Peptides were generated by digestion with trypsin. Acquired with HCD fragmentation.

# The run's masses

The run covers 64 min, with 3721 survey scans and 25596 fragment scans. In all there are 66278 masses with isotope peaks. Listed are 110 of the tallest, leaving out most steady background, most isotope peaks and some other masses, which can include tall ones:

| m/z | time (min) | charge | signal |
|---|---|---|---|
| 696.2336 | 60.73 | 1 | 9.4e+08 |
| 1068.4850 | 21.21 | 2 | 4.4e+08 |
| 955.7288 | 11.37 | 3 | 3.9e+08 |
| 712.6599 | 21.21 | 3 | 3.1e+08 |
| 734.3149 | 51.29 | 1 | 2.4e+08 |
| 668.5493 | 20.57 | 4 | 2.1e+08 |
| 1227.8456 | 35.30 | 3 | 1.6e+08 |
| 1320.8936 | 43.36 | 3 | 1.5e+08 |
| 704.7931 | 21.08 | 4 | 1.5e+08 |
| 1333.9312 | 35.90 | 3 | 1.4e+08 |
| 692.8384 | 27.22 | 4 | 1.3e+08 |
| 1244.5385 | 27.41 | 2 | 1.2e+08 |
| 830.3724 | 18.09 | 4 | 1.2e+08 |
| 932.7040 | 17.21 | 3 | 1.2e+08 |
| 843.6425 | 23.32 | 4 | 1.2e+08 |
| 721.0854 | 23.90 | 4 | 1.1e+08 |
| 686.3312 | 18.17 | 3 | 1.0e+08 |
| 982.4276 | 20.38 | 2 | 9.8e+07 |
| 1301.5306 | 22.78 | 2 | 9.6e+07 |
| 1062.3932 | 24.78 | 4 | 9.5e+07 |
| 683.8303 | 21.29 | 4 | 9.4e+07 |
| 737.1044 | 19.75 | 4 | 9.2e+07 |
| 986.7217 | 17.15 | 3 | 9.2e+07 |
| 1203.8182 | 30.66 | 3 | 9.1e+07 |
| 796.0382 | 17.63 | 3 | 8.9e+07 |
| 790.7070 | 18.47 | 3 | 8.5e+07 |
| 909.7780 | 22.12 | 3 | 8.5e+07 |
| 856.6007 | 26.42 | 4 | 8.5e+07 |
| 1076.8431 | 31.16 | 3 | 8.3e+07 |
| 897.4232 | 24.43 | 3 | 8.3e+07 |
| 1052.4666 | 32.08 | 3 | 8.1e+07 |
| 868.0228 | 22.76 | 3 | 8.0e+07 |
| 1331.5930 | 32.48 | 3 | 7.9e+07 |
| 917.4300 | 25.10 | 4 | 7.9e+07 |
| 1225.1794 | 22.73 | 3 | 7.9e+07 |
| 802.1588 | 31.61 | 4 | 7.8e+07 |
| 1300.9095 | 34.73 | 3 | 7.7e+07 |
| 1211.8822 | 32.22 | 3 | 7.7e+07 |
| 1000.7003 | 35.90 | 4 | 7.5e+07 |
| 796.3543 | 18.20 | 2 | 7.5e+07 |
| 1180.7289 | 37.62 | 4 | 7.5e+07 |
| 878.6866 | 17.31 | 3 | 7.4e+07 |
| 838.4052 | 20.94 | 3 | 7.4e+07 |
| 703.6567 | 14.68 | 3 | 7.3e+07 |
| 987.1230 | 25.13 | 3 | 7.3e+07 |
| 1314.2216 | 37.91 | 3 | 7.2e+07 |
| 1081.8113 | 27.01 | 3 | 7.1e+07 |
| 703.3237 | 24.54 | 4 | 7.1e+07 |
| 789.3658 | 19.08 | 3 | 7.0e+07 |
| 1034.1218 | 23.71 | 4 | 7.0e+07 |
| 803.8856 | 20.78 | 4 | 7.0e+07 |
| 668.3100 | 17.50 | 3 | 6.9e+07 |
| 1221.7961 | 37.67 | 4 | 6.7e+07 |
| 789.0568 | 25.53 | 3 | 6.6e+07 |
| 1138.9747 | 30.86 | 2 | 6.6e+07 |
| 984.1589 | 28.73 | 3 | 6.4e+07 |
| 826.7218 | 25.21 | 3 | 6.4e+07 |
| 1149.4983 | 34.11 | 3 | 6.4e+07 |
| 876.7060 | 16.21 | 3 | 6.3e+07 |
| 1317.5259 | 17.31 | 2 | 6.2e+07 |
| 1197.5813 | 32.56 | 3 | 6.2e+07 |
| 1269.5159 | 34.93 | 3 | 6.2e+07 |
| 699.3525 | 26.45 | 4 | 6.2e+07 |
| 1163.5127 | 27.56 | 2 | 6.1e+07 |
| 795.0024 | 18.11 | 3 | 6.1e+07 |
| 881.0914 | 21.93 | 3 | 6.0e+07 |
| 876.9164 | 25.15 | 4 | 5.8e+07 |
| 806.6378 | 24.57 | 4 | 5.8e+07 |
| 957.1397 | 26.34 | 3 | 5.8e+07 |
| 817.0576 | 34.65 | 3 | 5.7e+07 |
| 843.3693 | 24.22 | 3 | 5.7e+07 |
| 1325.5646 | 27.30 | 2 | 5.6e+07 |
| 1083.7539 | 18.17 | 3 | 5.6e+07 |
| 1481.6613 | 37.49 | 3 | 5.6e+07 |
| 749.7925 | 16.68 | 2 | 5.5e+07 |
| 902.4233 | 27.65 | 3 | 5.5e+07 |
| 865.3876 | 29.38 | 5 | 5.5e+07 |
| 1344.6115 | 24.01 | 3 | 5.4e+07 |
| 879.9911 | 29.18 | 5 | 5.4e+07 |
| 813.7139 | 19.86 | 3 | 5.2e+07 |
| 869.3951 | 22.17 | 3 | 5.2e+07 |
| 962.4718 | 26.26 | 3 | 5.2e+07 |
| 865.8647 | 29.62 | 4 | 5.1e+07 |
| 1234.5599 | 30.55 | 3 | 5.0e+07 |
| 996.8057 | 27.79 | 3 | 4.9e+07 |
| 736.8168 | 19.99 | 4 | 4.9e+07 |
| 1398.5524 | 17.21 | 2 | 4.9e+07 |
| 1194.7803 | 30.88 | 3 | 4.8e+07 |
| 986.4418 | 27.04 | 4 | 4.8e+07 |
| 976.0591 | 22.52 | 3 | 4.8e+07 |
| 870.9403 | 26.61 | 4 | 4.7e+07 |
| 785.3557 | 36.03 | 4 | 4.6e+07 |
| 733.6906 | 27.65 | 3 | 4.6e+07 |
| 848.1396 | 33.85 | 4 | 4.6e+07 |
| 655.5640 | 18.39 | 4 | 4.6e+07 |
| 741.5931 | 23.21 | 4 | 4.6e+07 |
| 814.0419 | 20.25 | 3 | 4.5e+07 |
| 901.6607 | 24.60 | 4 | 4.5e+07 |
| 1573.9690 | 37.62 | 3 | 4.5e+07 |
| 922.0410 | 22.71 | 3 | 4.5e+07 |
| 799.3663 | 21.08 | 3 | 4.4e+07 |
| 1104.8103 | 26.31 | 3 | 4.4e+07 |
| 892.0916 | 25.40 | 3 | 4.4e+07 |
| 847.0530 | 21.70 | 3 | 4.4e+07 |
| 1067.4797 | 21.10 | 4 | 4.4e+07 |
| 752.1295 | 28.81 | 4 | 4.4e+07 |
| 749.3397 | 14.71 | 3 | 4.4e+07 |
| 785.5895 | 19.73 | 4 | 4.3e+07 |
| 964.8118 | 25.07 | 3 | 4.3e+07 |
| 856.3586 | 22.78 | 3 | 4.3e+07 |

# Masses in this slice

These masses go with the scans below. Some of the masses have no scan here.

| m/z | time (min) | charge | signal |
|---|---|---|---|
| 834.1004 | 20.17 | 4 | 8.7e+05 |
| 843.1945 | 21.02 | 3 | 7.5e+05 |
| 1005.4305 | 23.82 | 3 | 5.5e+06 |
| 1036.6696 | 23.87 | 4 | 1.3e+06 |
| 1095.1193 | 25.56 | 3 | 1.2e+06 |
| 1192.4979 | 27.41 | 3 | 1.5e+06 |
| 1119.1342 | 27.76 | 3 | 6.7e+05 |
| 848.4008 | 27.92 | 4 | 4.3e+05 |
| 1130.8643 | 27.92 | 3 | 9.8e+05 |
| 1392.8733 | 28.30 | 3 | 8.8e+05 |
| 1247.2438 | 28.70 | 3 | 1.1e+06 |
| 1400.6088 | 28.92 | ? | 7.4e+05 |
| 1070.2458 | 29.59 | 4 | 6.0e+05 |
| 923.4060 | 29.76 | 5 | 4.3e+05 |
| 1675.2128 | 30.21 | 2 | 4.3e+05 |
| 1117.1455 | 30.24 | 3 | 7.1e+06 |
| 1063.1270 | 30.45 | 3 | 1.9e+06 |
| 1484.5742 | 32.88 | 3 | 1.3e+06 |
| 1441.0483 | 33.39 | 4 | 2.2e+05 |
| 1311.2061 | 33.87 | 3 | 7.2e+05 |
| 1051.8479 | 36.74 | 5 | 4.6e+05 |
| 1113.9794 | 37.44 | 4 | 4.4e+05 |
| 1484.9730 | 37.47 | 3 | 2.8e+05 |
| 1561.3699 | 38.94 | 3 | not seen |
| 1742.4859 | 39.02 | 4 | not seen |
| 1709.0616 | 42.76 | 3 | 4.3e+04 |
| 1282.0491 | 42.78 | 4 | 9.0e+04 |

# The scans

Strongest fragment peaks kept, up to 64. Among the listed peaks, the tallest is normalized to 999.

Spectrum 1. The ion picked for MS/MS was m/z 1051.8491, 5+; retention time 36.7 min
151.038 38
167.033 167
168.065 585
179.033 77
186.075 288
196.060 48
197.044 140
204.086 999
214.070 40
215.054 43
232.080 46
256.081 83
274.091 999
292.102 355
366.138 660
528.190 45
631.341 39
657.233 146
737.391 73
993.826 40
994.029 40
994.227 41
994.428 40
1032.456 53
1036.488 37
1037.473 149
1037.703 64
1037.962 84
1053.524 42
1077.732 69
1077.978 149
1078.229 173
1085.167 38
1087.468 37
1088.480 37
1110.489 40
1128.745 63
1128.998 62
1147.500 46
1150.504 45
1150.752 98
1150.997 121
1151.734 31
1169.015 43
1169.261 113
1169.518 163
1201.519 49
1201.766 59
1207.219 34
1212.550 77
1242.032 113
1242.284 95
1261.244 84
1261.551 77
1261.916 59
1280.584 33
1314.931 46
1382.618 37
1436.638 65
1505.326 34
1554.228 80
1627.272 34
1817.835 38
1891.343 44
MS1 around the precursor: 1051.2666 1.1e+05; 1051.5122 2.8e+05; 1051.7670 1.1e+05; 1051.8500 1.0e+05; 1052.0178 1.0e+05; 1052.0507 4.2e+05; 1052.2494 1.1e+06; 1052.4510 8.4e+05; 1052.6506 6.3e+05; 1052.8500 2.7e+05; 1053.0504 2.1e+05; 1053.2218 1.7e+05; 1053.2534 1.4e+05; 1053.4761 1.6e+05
Identified fragments: none
Peptide call: unidentified

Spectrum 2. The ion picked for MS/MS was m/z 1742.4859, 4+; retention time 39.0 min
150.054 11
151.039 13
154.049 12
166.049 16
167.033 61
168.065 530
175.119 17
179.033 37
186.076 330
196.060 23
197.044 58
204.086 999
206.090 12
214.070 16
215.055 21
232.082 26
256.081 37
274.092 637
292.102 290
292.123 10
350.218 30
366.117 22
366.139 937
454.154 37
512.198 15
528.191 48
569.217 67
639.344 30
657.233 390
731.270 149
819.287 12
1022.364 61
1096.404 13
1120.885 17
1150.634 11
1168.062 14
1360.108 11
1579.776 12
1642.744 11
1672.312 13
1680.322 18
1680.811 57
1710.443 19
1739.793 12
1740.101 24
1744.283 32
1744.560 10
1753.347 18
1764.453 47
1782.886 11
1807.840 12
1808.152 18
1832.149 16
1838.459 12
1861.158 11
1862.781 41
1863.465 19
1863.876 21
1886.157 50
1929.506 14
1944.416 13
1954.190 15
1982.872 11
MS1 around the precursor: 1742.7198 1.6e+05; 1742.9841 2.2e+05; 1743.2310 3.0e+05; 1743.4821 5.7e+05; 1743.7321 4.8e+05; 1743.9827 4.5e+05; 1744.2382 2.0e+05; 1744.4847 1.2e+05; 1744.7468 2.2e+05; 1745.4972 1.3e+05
Identified fragments: none
Peptide call: unidentified

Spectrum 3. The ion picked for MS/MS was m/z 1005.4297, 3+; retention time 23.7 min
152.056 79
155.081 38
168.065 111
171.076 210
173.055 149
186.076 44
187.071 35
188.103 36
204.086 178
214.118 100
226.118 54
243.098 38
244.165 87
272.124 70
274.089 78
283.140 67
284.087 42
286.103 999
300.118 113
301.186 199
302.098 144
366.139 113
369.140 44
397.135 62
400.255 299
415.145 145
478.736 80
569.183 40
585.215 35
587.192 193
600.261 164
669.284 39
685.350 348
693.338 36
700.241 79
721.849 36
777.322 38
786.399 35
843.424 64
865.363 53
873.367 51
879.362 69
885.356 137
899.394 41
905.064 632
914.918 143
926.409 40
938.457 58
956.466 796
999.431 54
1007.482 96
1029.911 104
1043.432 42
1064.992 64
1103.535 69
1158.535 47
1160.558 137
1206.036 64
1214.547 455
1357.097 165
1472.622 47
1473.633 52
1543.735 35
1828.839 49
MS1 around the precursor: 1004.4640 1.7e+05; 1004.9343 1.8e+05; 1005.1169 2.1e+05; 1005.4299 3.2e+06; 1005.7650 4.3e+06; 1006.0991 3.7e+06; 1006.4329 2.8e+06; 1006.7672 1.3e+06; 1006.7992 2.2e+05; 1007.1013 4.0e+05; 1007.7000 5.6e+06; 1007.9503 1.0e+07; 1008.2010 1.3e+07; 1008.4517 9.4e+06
Identified fragments: 155.081 = internal GP | 171.076 = internal P(+15.99)G | 173.055 = b2 | 187.071 = internal GE | 226.118 = internal PQ | 243.098 = internal EP(+15.99) | 244.165 = y2 | 272.124 = internal P(+15.99)GT | 283.140 = internal GPQ | 284.087 = b3-H2O | 286.103 = internal P(+15.99)GD | 300.118 = internal GEP(+15.99) | 301.186 = y3 | 302.098 = b3 | 397.135 = b4-H2O | 400.255 = y4 | 415.145 = b4 | 478.736 = y10²⁺ | 569.183 = b6-H2O | 585.215 = b12-NH3²⁺ | 587.192 = b6 | 600.261 = internal P(+15.99)GEDGK | 685.350 = y7 | 693.338 = y14²⁺ | 700.241 = b7 | 721.849 = y15²⁺ | 786.399 = y8 | 843.424 = y9 | 905.064 = y28³⁺ | 914.918 = y19²⁺ | 938.457 = y10-H2O | 956.466 = y10 | 999.431 = parent-H2O³⁺ | 1007.482 = y21²⁺ | 1029.911 = b21²⁺ | 1064.992 = y22²⁺ | 1103.535 = y11 | 1160.558 = y12 | 1206.036 = y25-NH3²⁺ | 1214.547 = y25²⁺ | 1357.097 = y28²⁺ | 1543.735 = y16 | 1828.839 = y19
Peptide call: DGEP(+15.99)GDP(+15.99)GEDGKP(+15.99)GDTGPQGFP(+15.99)GTP(+15.99)GDVGPK
Match confidence: 0.75

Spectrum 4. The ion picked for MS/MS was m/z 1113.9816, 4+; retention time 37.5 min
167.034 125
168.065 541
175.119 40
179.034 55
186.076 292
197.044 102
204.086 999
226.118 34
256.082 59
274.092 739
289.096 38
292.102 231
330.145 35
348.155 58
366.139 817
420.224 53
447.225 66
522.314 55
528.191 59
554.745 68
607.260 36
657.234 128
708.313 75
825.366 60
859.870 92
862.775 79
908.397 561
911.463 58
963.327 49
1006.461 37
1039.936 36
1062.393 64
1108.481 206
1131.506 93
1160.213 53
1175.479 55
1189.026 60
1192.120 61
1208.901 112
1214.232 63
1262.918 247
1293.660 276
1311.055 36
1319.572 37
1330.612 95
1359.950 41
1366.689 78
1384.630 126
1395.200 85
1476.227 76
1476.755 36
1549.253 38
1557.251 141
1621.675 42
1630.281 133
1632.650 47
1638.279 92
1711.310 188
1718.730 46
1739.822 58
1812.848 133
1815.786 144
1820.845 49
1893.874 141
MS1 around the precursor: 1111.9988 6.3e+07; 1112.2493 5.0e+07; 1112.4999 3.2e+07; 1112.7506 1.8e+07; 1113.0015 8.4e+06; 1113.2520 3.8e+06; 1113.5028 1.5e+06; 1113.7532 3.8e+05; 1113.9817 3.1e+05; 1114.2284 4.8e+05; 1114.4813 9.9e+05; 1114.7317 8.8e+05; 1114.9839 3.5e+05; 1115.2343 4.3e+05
Identified fragments: 175.119 = y1 | 289.096 = b2 | 554.745 = y10²⁺ | 607.260 = y5 | 825.366 = y7 | 859.870 = y15²⁺ | 908.397 = y16²⁺ | 963.327 = b8 | 1062.393 = b9 | 1108.481 = y10 | 1131.506 = y20²⁺ | 1175.479 = b10 | 1621.675 = y14 | 1632.650 = b15 | 1718.730 = y15 | 1815.786 = y16
Peptide call: QC(+57.02)AC(+57.02)AEDQVLDADGVTC(+57.02)LANPSYVPPPQC(+57.02)QPGEFAC(+57.02)ANSR
Match confidence: 0.90

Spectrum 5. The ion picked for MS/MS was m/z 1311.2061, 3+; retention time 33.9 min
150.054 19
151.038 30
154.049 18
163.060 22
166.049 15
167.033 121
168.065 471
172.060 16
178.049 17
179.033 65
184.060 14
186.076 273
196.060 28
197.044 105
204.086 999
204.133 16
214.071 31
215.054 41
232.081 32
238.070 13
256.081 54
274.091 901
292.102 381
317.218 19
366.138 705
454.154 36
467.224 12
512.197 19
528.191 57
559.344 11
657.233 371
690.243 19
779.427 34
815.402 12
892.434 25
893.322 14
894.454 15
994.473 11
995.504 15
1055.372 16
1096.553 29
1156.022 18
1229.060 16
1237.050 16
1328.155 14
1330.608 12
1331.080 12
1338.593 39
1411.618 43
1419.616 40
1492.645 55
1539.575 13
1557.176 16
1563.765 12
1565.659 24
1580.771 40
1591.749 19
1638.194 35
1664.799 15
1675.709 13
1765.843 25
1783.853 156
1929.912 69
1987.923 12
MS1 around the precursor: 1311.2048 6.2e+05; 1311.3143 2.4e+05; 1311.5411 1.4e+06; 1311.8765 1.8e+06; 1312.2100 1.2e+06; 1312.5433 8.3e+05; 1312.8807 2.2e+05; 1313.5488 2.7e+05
Identified fragments: 168.065 = ox HexNAc-2H2O | 186.076 = ox HexNAc-H2O | 204.086 = ox HexNAc | 204.133 = y2 | 274.091 = ox NeuAc-H2O | 292.102 = ox NeuAc | 317.218 = y3 | 366.138 = ox HexHexNAc | 467.224 = b5-H2O | 512.197 = ox HexHexNAcFuc | 528.191 = ox Hex2HexNAc | 559.344 = y5 | 657.233 = ox HexHexNAcNeuAc | 779.427 = y7 | 892.434 = Y1²⁺ | 894.454 = y8 | 995.504 = y9 | 1096.553 = y10 | 1156.022 = Y4²⁺ | 1237.050 = Y5²⁺ | 1580.771 = Y0 | 1783.853 = Y1 | 1929.912 = Y1+Fuc
Peptide call: EAGN(+2350.83)ITTDGYEILGK
Match confidence: 0.90

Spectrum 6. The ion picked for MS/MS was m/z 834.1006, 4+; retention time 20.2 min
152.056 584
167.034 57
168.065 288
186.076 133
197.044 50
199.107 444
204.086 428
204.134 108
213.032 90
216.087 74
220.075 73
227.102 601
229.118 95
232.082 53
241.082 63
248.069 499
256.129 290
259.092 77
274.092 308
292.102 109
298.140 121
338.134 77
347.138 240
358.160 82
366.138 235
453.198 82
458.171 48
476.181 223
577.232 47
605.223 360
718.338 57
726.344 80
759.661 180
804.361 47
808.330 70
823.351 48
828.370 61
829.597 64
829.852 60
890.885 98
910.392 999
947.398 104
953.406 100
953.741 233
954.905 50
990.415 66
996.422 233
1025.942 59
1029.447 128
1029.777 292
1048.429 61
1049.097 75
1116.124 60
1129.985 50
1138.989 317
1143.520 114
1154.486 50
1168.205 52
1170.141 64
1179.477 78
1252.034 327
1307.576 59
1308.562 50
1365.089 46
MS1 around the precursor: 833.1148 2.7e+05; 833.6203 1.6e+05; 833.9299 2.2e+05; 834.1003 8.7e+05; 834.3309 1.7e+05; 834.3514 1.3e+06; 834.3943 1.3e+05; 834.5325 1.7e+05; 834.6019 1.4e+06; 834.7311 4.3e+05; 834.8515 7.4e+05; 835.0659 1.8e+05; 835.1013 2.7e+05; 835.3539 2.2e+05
Identified fragments: 199.107 = internal EP-CO | 204.134 = y2 | 220.075 = a2 | 227.102 = internal EP | 229.118 = internal VE | 241.082 = internal EE-H2O | 248.069 = b2 | 259.092 = internal EE | 298.140 = internal PEA | 347.138 = b3 | 358.160 = internal VEE | 453.198 = internal EPEP | 458.171 = b4-H2O | 476.181 = b4 | 577.232 = a5 | 605.223 = b5 | 718.338 = y14²⁺ | 759.661 = y23³⁺ | 804.361 = y16²⁺ | 808.330 = y8 | 829.597 = parent-H2O⁴⁺ | 829.852 = parent-H2O⁴⁺ isotope | 910.392 = y27³⁺ | 953.406 = y28³⁺ | 953.741 = y28³⁺ isotope | 954.905 = y19²⁺ | 990.415 = y20²⁺ | 996.422 = y29³⁺ | 1025.942 = y21²⁺ | 1029.447 = y30³⁺ | 1029.777 = y30³⁺ isotope | 1129.985 = y23-H2O²⁺ | 1138.989 = y23²⁺ | 1179.477 = y12 | 1252.034 = y25²⁺ | 1307.576 = y13 | 1365.089 = y27²⁺
Peptide call: SC(+57.02)VEEPEPEPEAAEGDGDKKGNAEGSSDEEGK
Match confidence: 0.99

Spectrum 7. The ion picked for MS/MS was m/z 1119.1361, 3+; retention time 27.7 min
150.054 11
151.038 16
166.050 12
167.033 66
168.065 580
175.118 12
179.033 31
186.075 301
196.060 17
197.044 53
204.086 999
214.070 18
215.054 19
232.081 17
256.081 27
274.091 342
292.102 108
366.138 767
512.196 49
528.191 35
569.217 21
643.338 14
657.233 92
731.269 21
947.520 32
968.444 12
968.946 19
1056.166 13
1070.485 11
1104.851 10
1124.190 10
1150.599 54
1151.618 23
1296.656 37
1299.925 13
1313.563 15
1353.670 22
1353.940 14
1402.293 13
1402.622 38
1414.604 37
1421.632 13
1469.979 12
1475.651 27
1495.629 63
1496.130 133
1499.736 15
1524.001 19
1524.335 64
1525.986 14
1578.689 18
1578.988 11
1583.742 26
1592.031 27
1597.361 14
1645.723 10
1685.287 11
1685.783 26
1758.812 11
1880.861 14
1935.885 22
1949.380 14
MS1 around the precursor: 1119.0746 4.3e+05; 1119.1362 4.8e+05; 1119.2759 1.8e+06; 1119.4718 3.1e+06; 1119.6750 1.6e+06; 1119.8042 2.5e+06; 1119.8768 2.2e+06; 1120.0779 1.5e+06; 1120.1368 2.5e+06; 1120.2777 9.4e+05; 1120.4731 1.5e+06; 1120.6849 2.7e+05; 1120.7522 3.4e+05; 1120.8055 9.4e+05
Identified fragments: none
Peptide call: unknown

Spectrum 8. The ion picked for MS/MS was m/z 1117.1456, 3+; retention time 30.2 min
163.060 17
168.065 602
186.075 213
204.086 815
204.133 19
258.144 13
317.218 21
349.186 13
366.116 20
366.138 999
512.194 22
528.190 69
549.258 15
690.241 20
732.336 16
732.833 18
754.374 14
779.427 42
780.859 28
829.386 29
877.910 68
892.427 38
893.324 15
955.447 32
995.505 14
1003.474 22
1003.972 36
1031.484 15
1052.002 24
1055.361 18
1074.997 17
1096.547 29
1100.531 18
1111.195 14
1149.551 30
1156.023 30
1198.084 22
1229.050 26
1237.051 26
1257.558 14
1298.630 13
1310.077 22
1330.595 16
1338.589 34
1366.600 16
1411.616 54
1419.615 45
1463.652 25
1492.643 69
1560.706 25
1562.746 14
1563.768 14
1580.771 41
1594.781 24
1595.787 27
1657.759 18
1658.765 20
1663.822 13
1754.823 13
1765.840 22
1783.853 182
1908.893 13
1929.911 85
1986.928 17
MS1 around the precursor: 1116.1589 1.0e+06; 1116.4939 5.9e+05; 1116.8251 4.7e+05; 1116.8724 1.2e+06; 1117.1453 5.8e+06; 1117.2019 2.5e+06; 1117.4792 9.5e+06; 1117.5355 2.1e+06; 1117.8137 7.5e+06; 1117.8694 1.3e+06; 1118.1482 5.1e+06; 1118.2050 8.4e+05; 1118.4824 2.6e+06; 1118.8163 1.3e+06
Identified fragments: 168.065 = ox HexNAc-2H2O | 186.075 = ox HexNAc-H2O | 204.086 = ox HexNAc | 204.133 = y2 | 317.218 = y3 | 366.138 = ox HexHexNAc | 512.194 = ox HexHexNAcFuc | 528.190 = ox Hex2HexNAc | 779.427 = y7 | 892.427 = Y1²⁺ | 995.505 = y9 | 1074.997 = Y3²⁺ | 1096.547 = y10 | 1156.023 = Y4²⁺ | 1237.051 = Y5²⁺ | 1580.771 = Y0 | 1783.853 = Y1 | 1929.911 = Y1+Fuc | 1986.928 = Y2
Peptide call: EAGN(+1768.64)ITTDGYEILGK
Match confidence: 0.90

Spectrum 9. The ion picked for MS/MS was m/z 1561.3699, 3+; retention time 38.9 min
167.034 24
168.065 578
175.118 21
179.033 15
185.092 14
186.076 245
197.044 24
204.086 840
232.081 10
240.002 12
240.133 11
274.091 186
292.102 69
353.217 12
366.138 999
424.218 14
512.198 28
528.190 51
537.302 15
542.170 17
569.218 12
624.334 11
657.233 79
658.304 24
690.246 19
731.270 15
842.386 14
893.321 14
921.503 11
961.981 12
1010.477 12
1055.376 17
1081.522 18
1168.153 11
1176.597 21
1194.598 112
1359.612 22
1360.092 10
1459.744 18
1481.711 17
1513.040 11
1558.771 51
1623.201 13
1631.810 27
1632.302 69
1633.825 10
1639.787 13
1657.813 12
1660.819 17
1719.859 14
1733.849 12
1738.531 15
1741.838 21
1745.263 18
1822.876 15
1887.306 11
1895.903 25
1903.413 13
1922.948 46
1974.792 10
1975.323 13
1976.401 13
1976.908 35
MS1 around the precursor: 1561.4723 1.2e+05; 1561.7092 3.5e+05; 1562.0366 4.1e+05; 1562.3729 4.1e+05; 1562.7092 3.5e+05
Identified fragments: 168.065 = ox HexNAc-2H2O | 175.118 = y1 | 185.092 = internal PS | 186.076 = ox HexNAc-H2O | 204.086 = ox HexNAc | 240.133 = internal PAA | 353.217 = internal PAAL | 366.138 = ox HexHexNAc | 424.218 = internal PSPAA | 512.198 = ox HexHexNAcFuc | 528.190 = ox Hex2HexNAc | 537.302 = internal PSPAAL | 658.304 = b7 | 842.386 = b9 | 1010.477 = b11 | 1081.522 = b12 | 1176.597 = b13-H2O | 1194.598 = b13 | 1459.744 = b16 | 1558.771 = Y1²⁺ | 1631.810 = Y1+Fuc²⁺ | 1632.302 = Y1+Fuc²⁺ isotope | 1719.859 = y16 | 1903.413 = Y5²⁺
Peptide call: GTDPSLSPSPAALPPAPGTELSYLNGTFR plus an N-glycan near 1769 Da; its composition is open
Match confidence: 0.90

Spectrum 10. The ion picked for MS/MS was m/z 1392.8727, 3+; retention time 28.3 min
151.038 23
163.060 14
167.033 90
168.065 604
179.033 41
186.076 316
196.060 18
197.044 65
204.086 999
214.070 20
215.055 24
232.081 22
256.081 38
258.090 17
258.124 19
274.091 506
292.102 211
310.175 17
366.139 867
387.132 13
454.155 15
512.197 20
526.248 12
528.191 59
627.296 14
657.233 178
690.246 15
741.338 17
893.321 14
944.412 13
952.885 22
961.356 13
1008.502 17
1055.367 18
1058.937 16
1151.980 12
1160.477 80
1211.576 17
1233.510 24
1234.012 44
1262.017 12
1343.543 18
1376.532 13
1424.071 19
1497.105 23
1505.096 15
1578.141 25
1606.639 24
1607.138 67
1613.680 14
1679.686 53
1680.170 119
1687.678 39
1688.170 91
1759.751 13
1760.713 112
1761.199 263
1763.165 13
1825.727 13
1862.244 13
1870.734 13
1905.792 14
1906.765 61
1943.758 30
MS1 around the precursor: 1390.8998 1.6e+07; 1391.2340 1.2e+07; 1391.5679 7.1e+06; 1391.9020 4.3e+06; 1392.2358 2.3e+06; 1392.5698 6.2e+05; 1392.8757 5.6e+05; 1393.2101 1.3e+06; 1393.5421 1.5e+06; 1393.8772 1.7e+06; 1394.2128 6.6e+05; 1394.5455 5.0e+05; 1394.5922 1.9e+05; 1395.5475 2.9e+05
Identified fragments: 168.065 = ox HexNAc-2H2O | 186.076 = ox HexNAc-H2O | 204.086 = ox HexNAc | 258.090 = internal PC(+57.02) | 258.124 = b2 | 274.091 = ox NeuAc-H2O | 292.102 = ox NeuAc | 310.175 = y2 | 366.139 = ox HexHexNAc | 387.132 = internal PC(+57.02)E | 512.197 = ox HexHexNAcFuc | 526.248 = y4 | 528.191 = ox Hex2HexNAc | 627.296 = y5 | 657.233 = ox HexHexNAcNeuAc | 741.338 = y6 | 1008.502 = y9 | 1058.937 = Y0²⁺ | 1160.477 = Y1²⁺ | 1233.510 = Y1+Fuc²⁺ | 1234.012 = Y1+Fuc²⁺ isotope | 1262.017 = Y2²⁺ | 1376.532 = b12 | 1424.071 = Y4²⁺ | 1505.096 = Y5²⁺ | 1906.765 = b17-CH4SO
Peptide call: AWGTPC(+57.02)EM(+15.99)C(+57.02)PAVN(+2059.73)TSEYK
Match confidence: 0.90

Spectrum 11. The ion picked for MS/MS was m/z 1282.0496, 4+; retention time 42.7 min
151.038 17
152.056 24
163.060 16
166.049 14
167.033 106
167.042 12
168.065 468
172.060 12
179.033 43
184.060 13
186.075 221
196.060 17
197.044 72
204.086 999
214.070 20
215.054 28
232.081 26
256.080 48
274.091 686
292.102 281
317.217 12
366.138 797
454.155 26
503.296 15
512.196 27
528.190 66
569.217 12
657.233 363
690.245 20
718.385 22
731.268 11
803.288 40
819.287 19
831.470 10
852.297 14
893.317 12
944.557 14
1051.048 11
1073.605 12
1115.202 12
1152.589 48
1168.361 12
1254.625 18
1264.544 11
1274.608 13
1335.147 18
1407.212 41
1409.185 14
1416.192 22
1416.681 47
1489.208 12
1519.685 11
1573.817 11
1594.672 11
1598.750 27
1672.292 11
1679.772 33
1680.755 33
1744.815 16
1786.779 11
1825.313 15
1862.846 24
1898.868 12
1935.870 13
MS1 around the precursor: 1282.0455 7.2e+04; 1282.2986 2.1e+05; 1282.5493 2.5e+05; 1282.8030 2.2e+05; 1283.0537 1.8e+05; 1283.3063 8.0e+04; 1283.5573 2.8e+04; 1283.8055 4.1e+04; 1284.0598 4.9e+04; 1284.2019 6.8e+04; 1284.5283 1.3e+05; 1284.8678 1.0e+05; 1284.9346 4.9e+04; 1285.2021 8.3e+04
Identified fragments: 168.065 = ox HexNAc-2H2O | 186.075 = ox HexNAc-H2O | 204.086 = ox HexNAc | 274.091 = ox NeuAc-H2O | 292.102 = ox NeuAc | 317.217 = y3 | 366.138 = ox HexHexNAc | 503.296 = y4 | 512.196 = ox HexHexNAcFuc | 528.190 = ox Hex2HexNAc | 657.233 = ox HexHexNAcNeuAc | 718.385 = y6 | 831.470 = y7 | 944.557 = y8 | 1051.048 = Y0²⁺ | 1073.605 = y9 | 1152.589 = Y1²⁺ | 1335.147 = Y3²⁺ | 1573.817 = y14
Peptide call: VLSNNSDANLELINTWVAK carrying about 3024 Da of N-glycan of unsettled composition
Match confidence: 0.90

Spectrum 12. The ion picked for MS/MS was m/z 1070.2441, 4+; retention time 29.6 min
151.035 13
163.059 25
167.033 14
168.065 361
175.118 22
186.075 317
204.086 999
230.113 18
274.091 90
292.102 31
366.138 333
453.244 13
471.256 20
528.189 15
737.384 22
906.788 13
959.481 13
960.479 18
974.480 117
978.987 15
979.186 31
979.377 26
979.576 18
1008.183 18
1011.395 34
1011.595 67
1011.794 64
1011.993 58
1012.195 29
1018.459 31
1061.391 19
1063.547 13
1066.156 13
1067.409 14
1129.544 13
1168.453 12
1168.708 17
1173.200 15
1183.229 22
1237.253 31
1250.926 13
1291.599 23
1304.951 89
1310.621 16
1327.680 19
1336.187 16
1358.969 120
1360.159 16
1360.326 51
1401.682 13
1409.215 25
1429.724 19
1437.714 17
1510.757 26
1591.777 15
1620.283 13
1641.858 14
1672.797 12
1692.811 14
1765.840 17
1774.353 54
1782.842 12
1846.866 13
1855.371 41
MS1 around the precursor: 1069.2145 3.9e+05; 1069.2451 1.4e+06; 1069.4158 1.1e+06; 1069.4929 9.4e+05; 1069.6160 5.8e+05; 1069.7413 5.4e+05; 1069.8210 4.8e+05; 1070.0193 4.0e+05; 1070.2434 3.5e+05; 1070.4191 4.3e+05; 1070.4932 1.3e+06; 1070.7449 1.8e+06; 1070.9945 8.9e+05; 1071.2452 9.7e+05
Identified fragments: none
Peptide call: unassigned

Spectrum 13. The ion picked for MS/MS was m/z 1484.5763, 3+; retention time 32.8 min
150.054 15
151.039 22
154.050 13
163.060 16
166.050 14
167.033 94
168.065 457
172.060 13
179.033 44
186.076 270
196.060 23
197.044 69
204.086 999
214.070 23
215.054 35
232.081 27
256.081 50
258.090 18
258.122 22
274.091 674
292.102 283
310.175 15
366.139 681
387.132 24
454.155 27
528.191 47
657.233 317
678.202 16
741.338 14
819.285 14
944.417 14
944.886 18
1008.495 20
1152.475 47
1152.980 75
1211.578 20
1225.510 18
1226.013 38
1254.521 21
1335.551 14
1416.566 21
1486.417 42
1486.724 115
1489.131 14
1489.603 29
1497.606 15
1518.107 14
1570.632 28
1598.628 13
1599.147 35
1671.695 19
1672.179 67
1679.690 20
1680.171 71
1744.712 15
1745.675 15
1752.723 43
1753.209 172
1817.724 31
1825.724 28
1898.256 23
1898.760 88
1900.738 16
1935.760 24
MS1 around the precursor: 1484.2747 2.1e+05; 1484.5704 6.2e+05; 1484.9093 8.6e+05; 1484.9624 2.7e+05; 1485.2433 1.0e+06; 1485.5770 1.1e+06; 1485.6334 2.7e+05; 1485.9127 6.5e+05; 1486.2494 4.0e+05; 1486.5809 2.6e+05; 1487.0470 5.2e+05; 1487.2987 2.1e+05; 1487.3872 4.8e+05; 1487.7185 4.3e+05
Identified fragments: 168.065 = ox HexNAc-2H2O | 186.076 = ox HexNAc-H2O | 204.086 = ox HexNAc | 258.090 = internal PC(+57.02) | 258.122 = b2 | 274.091 = ox NeuAc-H2O | 292.102 = ox NeuAc | 310.175 = y2 | 366.139 = ox HexHexNAc | 387.132 = internal PC(+57.02)E | 528.191 = ox Hex2HexNAc | 657.233 = ox HexHexNAcNeuAc | 678.202 = internal PC(+57.02)EMC(+57.02) | 741.338 = y6 | 1008.495 = y9 | 1152.475 = Y1²⁺ | 1152.980 = Y1²⁺ isotope | 1225.510 = Y1+Fuc²⁺ | 1226.013 = Y1+Fuc²⁺ isotope | 1570.632 = y13-H2O | 1825.724 = y16-H2O
Peptide call: AWGTPC(+57.02)EMC(+57.02)PAVN(+2350.83)TSEYK
Match confidence: 0.90

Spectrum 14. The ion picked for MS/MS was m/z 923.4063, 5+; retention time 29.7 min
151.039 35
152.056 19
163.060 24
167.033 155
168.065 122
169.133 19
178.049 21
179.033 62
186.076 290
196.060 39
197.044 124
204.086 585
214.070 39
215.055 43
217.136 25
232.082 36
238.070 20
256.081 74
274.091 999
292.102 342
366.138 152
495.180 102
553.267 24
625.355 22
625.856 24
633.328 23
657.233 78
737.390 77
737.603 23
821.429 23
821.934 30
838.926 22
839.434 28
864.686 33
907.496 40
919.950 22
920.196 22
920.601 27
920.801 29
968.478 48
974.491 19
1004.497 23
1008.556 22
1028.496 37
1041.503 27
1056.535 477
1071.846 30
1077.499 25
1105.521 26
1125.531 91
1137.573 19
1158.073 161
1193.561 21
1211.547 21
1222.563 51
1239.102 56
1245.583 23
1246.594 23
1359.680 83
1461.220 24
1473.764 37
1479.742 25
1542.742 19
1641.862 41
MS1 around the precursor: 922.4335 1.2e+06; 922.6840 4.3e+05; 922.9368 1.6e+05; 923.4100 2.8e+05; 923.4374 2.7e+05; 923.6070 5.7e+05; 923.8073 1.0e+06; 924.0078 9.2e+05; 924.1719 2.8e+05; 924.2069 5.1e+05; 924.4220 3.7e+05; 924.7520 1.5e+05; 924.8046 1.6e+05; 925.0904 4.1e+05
Identified fragments: none
Peptide call: no peptide assigned

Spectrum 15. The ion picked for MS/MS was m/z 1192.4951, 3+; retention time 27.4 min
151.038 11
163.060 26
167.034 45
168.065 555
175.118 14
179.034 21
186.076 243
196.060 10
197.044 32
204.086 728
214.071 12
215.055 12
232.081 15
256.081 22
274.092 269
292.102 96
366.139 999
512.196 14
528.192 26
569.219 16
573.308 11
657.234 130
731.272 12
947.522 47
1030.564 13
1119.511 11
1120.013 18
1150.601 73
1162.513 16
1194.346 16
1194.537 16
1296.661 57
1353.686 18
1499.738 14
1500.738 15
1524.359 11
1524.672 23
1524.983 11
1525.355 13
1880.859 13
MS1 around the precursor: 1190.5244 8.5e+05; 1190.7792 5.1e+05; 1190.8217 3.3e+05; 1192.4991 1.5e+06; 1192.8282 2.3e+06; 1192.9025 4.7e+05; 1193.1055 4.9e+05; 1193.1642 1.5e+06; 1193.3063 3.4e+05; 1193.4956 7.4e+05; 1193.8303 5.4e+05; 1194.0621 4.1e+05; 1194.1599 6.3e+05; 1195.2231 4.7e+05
Identified fragments: none
Peptide call: no reliable match

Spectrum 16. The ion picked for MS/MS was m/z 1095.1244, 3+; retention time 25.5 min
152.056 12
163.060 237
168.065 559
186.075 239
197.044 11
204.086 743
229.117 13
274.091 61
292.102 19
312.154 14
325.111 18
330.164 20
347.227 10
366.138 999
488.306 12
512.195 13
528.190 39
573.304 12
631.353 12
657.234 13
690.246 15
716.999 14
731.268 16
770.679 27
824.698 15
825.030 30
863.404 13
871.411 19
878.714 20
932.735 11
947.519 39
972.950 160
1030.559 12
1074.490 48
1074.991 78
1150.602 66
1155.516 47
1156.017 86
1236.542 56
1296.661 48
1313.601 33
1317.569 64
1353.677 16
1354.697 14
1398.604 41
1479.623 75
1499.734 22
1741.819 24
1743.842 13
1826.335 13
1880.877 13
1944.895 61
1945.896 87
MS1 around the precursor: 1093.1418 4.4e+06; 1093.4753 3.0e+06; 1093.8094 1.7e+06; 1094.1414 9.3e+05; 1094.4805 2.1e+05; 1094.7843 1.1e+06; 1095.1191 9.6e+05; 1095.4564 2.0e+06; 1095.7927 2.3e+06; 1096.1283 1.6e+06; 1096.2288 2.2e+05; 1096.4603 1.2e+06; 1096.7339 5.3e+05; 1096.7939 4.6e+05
Identified fragments: 168.065 = ox HexNAc-2H2O | 186.075 = ox HexNAc-H2O | 204.086 = ox HexNAc | 229.117 = internal VE | 274.091 = ox NeuAc-H2O | 292.102 = ox NeuAc | 366.138 = ox HexHexNAc | 488.306 = y4 | 512.195 = ox HexHexNAcFuc | 528.190 = ox Hex2HexNAc | 573.304 = b5 | 657.234 = ox HexHexNAcNeuAc | 947.519 = Y0 | 1150.602 = Y1 | 1296.661 = Y1+Fuc | 1353.677 = Y2 | 1499.734 = Y2+Fuc
Peptide call: NMTLLVEK with an N-glycan of about 2335 Da, composition not settled, taking the precursor as the M+1 isotope peak
Match confidence: 0.90

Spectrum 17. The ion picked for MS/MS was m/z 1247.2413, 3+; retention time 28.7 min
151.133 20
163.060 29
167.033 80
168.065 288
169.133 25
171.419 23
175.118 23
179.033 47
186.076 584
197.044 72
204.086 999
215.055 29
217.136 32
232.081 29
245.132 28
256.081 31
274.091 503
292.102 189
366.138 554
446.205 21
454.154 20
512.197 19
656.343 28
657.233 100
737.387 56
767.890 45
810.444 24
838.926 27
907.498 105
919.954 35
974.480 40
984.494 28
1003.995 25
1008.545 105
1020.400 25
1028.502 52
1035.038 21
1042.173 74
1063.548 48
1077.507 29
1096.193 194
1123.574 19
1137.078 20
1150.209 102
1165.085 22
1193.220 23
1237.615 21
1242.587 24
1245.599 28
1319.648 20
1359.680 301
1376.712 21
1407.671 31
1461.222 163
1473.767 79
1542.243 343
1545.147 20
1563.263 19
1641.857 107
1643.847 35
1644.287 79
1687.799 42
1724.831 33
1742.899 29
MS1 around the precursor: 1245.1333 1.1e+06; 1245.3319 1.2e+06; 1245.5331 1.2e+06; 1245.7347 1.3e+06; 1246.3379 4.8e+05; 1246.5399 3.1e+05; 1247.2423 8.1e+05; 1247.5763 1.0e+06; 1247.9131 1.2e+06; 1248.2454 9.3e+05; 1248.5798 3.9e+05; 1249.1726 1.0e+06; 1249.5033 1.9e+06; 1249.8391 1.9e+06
Identified fragments: 168.065 = ox HexNAc-2H2O | 186.076 = ox HexNAc-H2O | 204.086 = ox HexNAc | 217.136 = a2 | 245.132 = b2 | 274.091 = ox NeuAc-H2O | 292.102 = ox NeuAc | 366.138 = ox HexHexNAc | 446.205 = b4 | 657.233 = ox HexHexNAcNeuAc | 737.387 = y14²⁺ | 810.444 = y7 | 907.498 = y8 | 974.480 = Y1³⁺ | 1008.545 = y9 | 1035.038 = y21²⁺ | 1063.548 = y22²⁺ | 1077.507 = b11 | 1123.574 = y10 | 1137.078 = y23²⁺ | 1237.615 = y25²⁺ | 1245.599 = b13 | 1359.680 = y13-NH3 | 1376.712 = y13 | 1461.222 = Y1²⁺ | 1473.767 = y14 | 1641.857 = y16 | 1742.899 = y17
Peptide call: IMNSFGPSAATPAPPGVDTPPPSRPEK + O-linked sugar of composition HexNAc2Hex2NeuAc1 (+1021.360 Da) (site open)
Match confidence: 0.90

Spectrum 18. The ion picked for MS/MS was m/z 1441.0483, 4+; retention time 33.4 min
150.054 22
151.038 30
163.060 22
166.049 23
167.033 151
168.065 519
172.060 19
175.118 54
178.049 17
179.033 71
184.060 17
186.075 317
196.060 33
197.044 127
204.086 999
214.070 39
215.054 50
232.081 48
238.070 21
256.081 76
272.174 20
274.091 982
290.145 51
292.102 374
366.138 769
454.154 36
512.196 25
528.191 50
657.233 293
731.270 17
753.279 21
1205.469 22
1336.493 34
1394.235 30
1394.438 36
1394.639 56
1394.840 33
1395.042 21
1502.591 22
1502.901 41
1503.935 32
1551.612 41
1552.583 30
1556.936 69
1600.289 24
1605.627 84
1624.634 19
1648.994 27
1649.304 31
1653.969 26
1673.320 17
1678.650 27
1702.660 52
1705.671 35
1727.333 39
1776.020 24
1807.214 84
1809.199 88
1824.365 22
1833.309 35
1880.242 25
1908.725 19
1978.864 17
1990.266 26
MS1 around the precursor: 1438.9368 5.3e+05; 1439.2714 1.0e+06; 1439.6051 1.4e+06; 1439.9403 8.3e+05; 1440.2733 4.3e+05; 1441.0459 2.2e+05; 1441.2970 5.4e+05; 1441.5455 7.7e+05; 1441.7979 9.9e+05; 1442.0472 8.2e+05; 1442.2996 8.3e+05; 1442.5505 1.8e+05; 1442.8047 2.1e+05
Identified fragments: none
Peptide call: not identified

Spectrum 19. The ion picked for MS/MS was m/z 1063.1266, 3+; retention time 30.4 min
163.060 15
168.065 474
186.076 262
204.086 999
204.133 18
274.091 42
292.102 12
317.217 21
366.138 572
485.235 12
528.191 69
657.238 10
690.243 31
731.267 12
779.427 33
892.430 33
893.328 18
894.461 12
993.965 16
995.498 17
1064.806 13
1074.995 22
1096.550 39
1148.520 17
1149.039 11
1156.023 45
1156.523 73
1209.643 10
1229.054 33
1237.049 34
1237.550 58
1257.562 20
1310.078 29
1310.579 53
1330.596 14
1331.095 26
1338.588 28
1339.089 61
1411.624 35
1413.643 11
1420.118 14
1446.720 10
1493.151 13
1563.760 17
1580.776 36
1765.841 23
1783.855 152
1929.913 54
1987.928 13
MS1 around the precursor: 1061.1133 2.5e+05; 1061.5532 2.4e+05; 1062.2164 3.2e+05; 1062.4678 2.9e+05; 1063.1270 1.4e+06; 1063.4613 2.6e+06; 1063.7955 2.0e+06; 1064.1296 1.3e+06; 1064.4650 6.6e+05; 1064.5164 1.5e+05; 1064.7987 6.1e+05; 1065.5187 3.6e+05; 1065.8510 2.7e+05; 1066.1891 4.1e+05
Identified fragments: 168.065 = ox HexNAc-2H2O | 186.076 = ox HexNAc-H2O | 204.086 = ox HexNAc | 204.133 = y2 | 317.217 = y3 | 366.138 = ox HexHexNAc | 485.235 = b5 | 528.191 = ox Hex2HexNAc | 779.427 = y7 | 892.430 = Y1²⁺ | 894.461 = y8 | 993.965 = Y2²⁺ | 995.498 = y9 | 1074.995 = Y3²⁺ | 1096.550 = y10 | 1156.023 = Y4²⁺ | 1156.523 = Y4²⁺ isotope | 1209.643 = y11 | 1237.049 = Y5²⁺ | 1237.550 = Y5²⁺ isotope | 1580.776 = Y0 | 1783.855 = Y1 | 1929.913 = Y1+Fuc
Peptide call: EAGNITTDGYEILGK, glycosylated (about 1607 Da of glycan, composition uncertain)
Match confidence: 0.90

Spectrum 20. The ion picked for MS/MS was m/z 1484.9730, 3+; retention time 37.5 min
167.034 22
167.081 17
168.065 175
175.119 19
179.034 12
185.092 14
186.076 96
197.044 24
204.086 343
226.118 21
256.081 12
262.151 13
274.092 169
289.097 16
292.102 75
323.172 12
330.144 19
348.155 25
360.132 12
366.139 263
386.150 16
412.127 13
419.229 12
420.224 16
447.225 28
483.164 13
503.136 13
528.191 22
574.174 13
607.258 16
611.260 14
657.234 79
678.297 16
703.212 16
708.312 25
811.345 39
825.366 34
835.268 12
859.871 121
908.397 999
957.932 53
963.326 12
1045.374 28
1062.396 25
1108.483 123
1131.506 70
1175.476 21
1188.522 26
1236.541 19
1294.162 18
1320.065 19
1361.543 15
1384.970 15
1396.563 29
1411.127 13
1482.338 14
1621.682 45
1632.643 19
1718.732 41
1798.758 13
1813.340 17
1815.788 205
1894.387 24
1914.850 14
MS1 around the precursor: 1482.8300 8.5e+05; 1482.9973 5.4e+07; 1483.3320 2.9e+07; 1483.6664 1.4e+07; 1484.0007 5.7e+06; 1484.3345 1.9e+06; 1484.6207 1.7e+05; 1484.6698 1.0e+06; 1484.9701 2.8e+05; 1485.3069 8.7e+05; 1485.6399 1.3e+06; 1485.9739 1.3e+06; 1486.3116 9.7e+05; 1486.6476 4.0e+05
The same neutral mass as scan 4, at another charge and at about the same time. The peaks in common include scan 4's y7, y10, y14, y15, y15²⁺, y16, y16²⁺ and y20²⁺.
Identified fragments: 167.081 = internal PS-H2O | 175.119 = y1 | 185.092 = internal PS | 226.118 = internal PQ | 262.151 = y2 | 289.097 = b2 | 323.172 = internal PPQ | 330.144 = internal PSY-H2O | 348.155 = internal PSY | 360.132 = b3 | 386.150 = internal PQC(+57.02) | 420.224 = internal PPPQ | 447.225 = y4 | 503.136 = b4-NH3 | 574.174 = b5-NH3 | 607.258 = y5 | 611.260 = internal PPQC(+57.02)Q | 678.297 = y6 | 703.212 = b6-NH3 | 708.312 = internal PPPQC(+57.02)Q | 811.345 = y14²⁺ | 825.366 = y7 | 835.268 = b7 | 859.871 = y15²⁺ | 908.397 = y16²⁺ | 957.932 = y17²⁺ | 963.326 = b8 | 1045.374 = b9-NH3 | 1062.396 = b9 | 1108.483 = y10 | 1131.506 = y20²⁺ | 1175.476 = b10 | 1188.522 = y21²⁺ | 1236.541 = y11 | 1361.543 = b12 | 1396.563 = y12 | 1411.127 = y25²⁺ | 1621.682 = y14 | 1718.732 = y15 | 1798.758 = y16-NH3 | 1815.788 = y16 | 1914.850 = y17
Peptide call: QC(+57.02)AC(+57.02)AEDQVLDADGVTC(+57.02)LANPSYVPPPQC(+57.02)QPGEFAC(+57.02)ANSR
Match confidence: 0.99

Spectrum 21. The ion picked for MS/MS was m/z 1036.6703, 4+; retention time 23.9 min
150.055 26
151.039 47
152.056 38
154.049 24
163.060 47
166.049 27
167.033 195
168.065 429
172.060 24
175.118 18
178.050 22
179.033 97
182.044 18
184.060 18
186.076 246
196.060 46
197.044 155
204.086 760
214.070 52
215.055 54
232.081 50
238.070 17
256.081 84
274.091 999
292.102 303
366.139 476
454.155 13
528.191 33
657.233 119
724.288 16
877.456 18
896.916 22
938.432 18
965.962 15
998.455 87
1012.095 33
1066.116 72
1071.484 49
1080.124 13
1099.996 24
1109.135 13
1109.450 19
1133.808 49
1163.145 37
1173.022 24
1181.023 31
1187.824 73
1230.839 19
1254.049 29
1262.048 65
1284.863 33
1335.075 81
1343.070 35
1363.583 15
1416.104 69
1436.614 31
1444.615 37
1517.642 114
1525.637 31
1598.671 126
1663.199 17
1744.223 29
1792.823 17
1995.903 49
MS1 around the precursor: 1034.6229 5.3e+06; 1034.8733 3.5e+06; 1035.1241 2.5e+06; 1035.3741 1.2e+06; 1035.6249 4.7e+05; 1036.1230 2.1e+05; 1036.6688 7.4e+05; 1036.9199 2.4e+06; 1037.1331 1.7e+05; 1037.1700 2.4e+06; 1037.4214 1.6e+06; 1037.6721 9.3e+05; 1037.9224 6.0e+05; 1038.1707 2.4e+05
Identified fragments: none
Peptide call: unassigned

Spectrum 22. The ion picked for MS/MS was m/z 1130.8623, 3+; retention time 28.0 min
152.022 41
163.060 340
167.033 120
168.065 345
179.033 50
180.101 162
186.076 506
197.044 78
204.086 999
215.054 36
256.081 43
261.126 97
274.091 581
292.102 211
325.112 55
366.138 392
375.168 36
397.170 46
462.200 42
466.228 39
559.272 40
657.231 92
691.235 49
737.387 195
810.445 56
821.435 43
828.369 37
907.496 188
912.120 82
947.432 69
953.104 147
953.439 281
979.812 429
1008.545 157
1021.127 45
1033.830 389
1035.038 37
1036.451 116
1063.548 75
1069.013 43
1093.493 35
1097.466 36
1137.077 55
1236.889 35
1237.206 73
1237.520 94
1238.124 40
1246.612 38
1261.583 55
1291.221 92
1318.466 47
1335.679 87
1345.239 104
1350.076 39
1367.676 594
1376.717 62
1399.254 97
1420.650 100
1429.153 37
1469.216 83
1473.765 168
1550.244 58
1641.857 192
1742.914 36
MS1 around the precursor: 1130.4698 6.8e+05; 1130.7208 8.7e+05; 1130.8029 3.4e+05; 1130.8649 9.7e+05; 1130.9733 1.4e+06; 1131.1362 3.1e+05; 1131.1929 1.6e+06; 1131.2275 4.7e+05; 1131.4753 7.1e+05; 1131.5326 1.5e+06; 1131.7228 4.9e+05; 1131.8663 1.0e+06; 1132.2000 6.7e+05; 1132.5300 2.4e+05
Identified fragments: 168.065 = ox HexNAc-2H2O | 186.076 = ox HexNAc-H2O | 204.086 = ox HexNAc | 261.126 = b2 | 274.091 = ox NeuAc-H2O | 292.102 = ox NeuAc | 366.138 = ox HexHexNAc | 375.168 = b3 | 462.200 = b4 | 466.228 = internal PPGVD | 657.231 = ox HexHexNAcNeuAc | 737.387 = y14²⁺ | 810.445 = y7 | 821.435 = y16²⁺ | 907.496 = y8 | 912.120 = Y0³⁺ | 979.812 = Y1³⁺ | 1008.545 = y9 | 1035.038 = y21²⁺ | 1063.548 = y22²⁺ | 1093.493 = b11 | 1137.077 = y23²⁺ | 1261.583 = b13 | 1367.676 = Y0²⁺ | 1376.717 = y13 | 1469.216 = Y1²⁺ | 1473.765 = y14 | 1641.857 = y16 | 1742.914 = y17
Peptide call: IM(+15.99)NSFGPSAATPAPPGVDTPPPSRPEK with O-linked sugar of composition HexNAc1Hex1NeuAc1 (+656.228 Da) (unlocalised)
Match confidence: 0.90

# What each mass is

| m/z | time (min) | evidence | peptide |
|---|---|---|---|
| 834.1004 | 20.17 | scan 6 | SC(+57.02)VEEPEPEPEAAEGDGDKKGNAEGSSDEEGK |
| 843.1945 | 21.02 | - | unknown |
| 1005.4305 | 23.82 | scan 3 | DGEP(+15.99)GDP(+15.99)GEDGKP(+15.99)GDTGPQGFP(+15.99)GTP(+15.99)GDVGPK (uncertain) |
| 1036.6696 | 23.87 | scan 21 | unknown |
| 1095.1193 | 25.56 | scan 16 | NMTLLVEK, glycosylated (about 2335 Da of glycan, composition uncertain), taking the precursor as the M+1 isotope peak |
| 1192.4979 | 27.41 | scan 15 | unknown |
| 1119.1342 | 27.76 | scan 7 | unknown |
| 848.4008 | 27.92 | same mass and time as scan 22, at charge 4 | IM(+15.99)NSFGPSAATPAPPGVDTPPPSRPEK with O-linked sugar of composition HexNAc1Hex1NeuAc1 (+656.228 Da); the site is not settled |
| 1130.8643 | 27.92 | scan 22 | IM(+15.99)NSFGPSAATPAPPGVDTPPPSRPEK with O-linked sugar of composition HexNAc1Hex1NeuAc1 (+656.228 Da) (unlocalised) |
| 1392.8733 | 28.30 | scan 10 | AWGTPC(+57.02)EM(+15.99)C(+57.02)PAVN(+2059.73)TSEYK |
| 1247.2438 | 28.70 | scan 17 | IMNSFGPSAATPAPPGVDTPPPSRPEK + O-linked sugar of composition HexNAc2Hex2NeuAc1 (+1021.360 Da) (site open) |
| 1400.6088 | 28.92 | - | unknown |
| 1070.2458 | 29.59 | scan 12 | unknown |
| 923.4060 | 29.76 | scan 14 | unknown |
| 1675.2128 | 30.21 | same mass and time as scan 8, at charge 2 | EAGN(+1768.64)ITTDGYEILGK |
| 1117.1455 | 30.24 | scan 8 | EAGN(+1768.64)ITTDGYEILGK |
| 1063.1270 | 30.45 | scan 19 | EAGNITTDGYEILGK with an N-glycan of about 1607 Da, composition not settled |
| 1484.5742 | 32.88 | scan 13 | AWGTPC(+57.02)EMC(+57.02)PAVN(+2350.83)TSEYK |
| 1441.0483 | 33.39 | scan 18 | unknown |
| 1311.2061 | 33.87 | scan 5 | EAGN(+2350.83)ITTDGYEILGK |
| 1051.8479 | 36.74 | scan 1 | unknown |
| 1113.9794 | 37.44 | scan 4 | QC(+57.02)AC(+57.02)AEDQVLDADGVTC(+57.02)LANPSYVPPPQC(+57.02)QPGEFAC(+57.02)ANSR |
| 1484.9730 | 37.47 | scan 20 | QC(+57.02)AC(+57.02)AEDQVLDADGVTC(+57.02)LANPSYVPPPQC(+57.02)QPGEFAC(+57.02)ANSR |
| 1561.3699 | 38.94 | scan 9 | GTDPSLSPSPAALPPAPGTELSYLNGTFR with an N-glycan of about 1769 Da, composition not settled |
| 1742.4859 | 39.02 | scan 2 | unknown |
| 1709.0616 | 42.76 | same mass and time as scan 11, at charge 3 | VLSNNSDANLELINTWVAK with an N-glycan of about 3024 Da, composition not settled |
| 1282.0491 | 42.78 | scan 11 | VLSNNSDANLELINTWVAK plus an N-glycan near 3024 Da; its composition is open |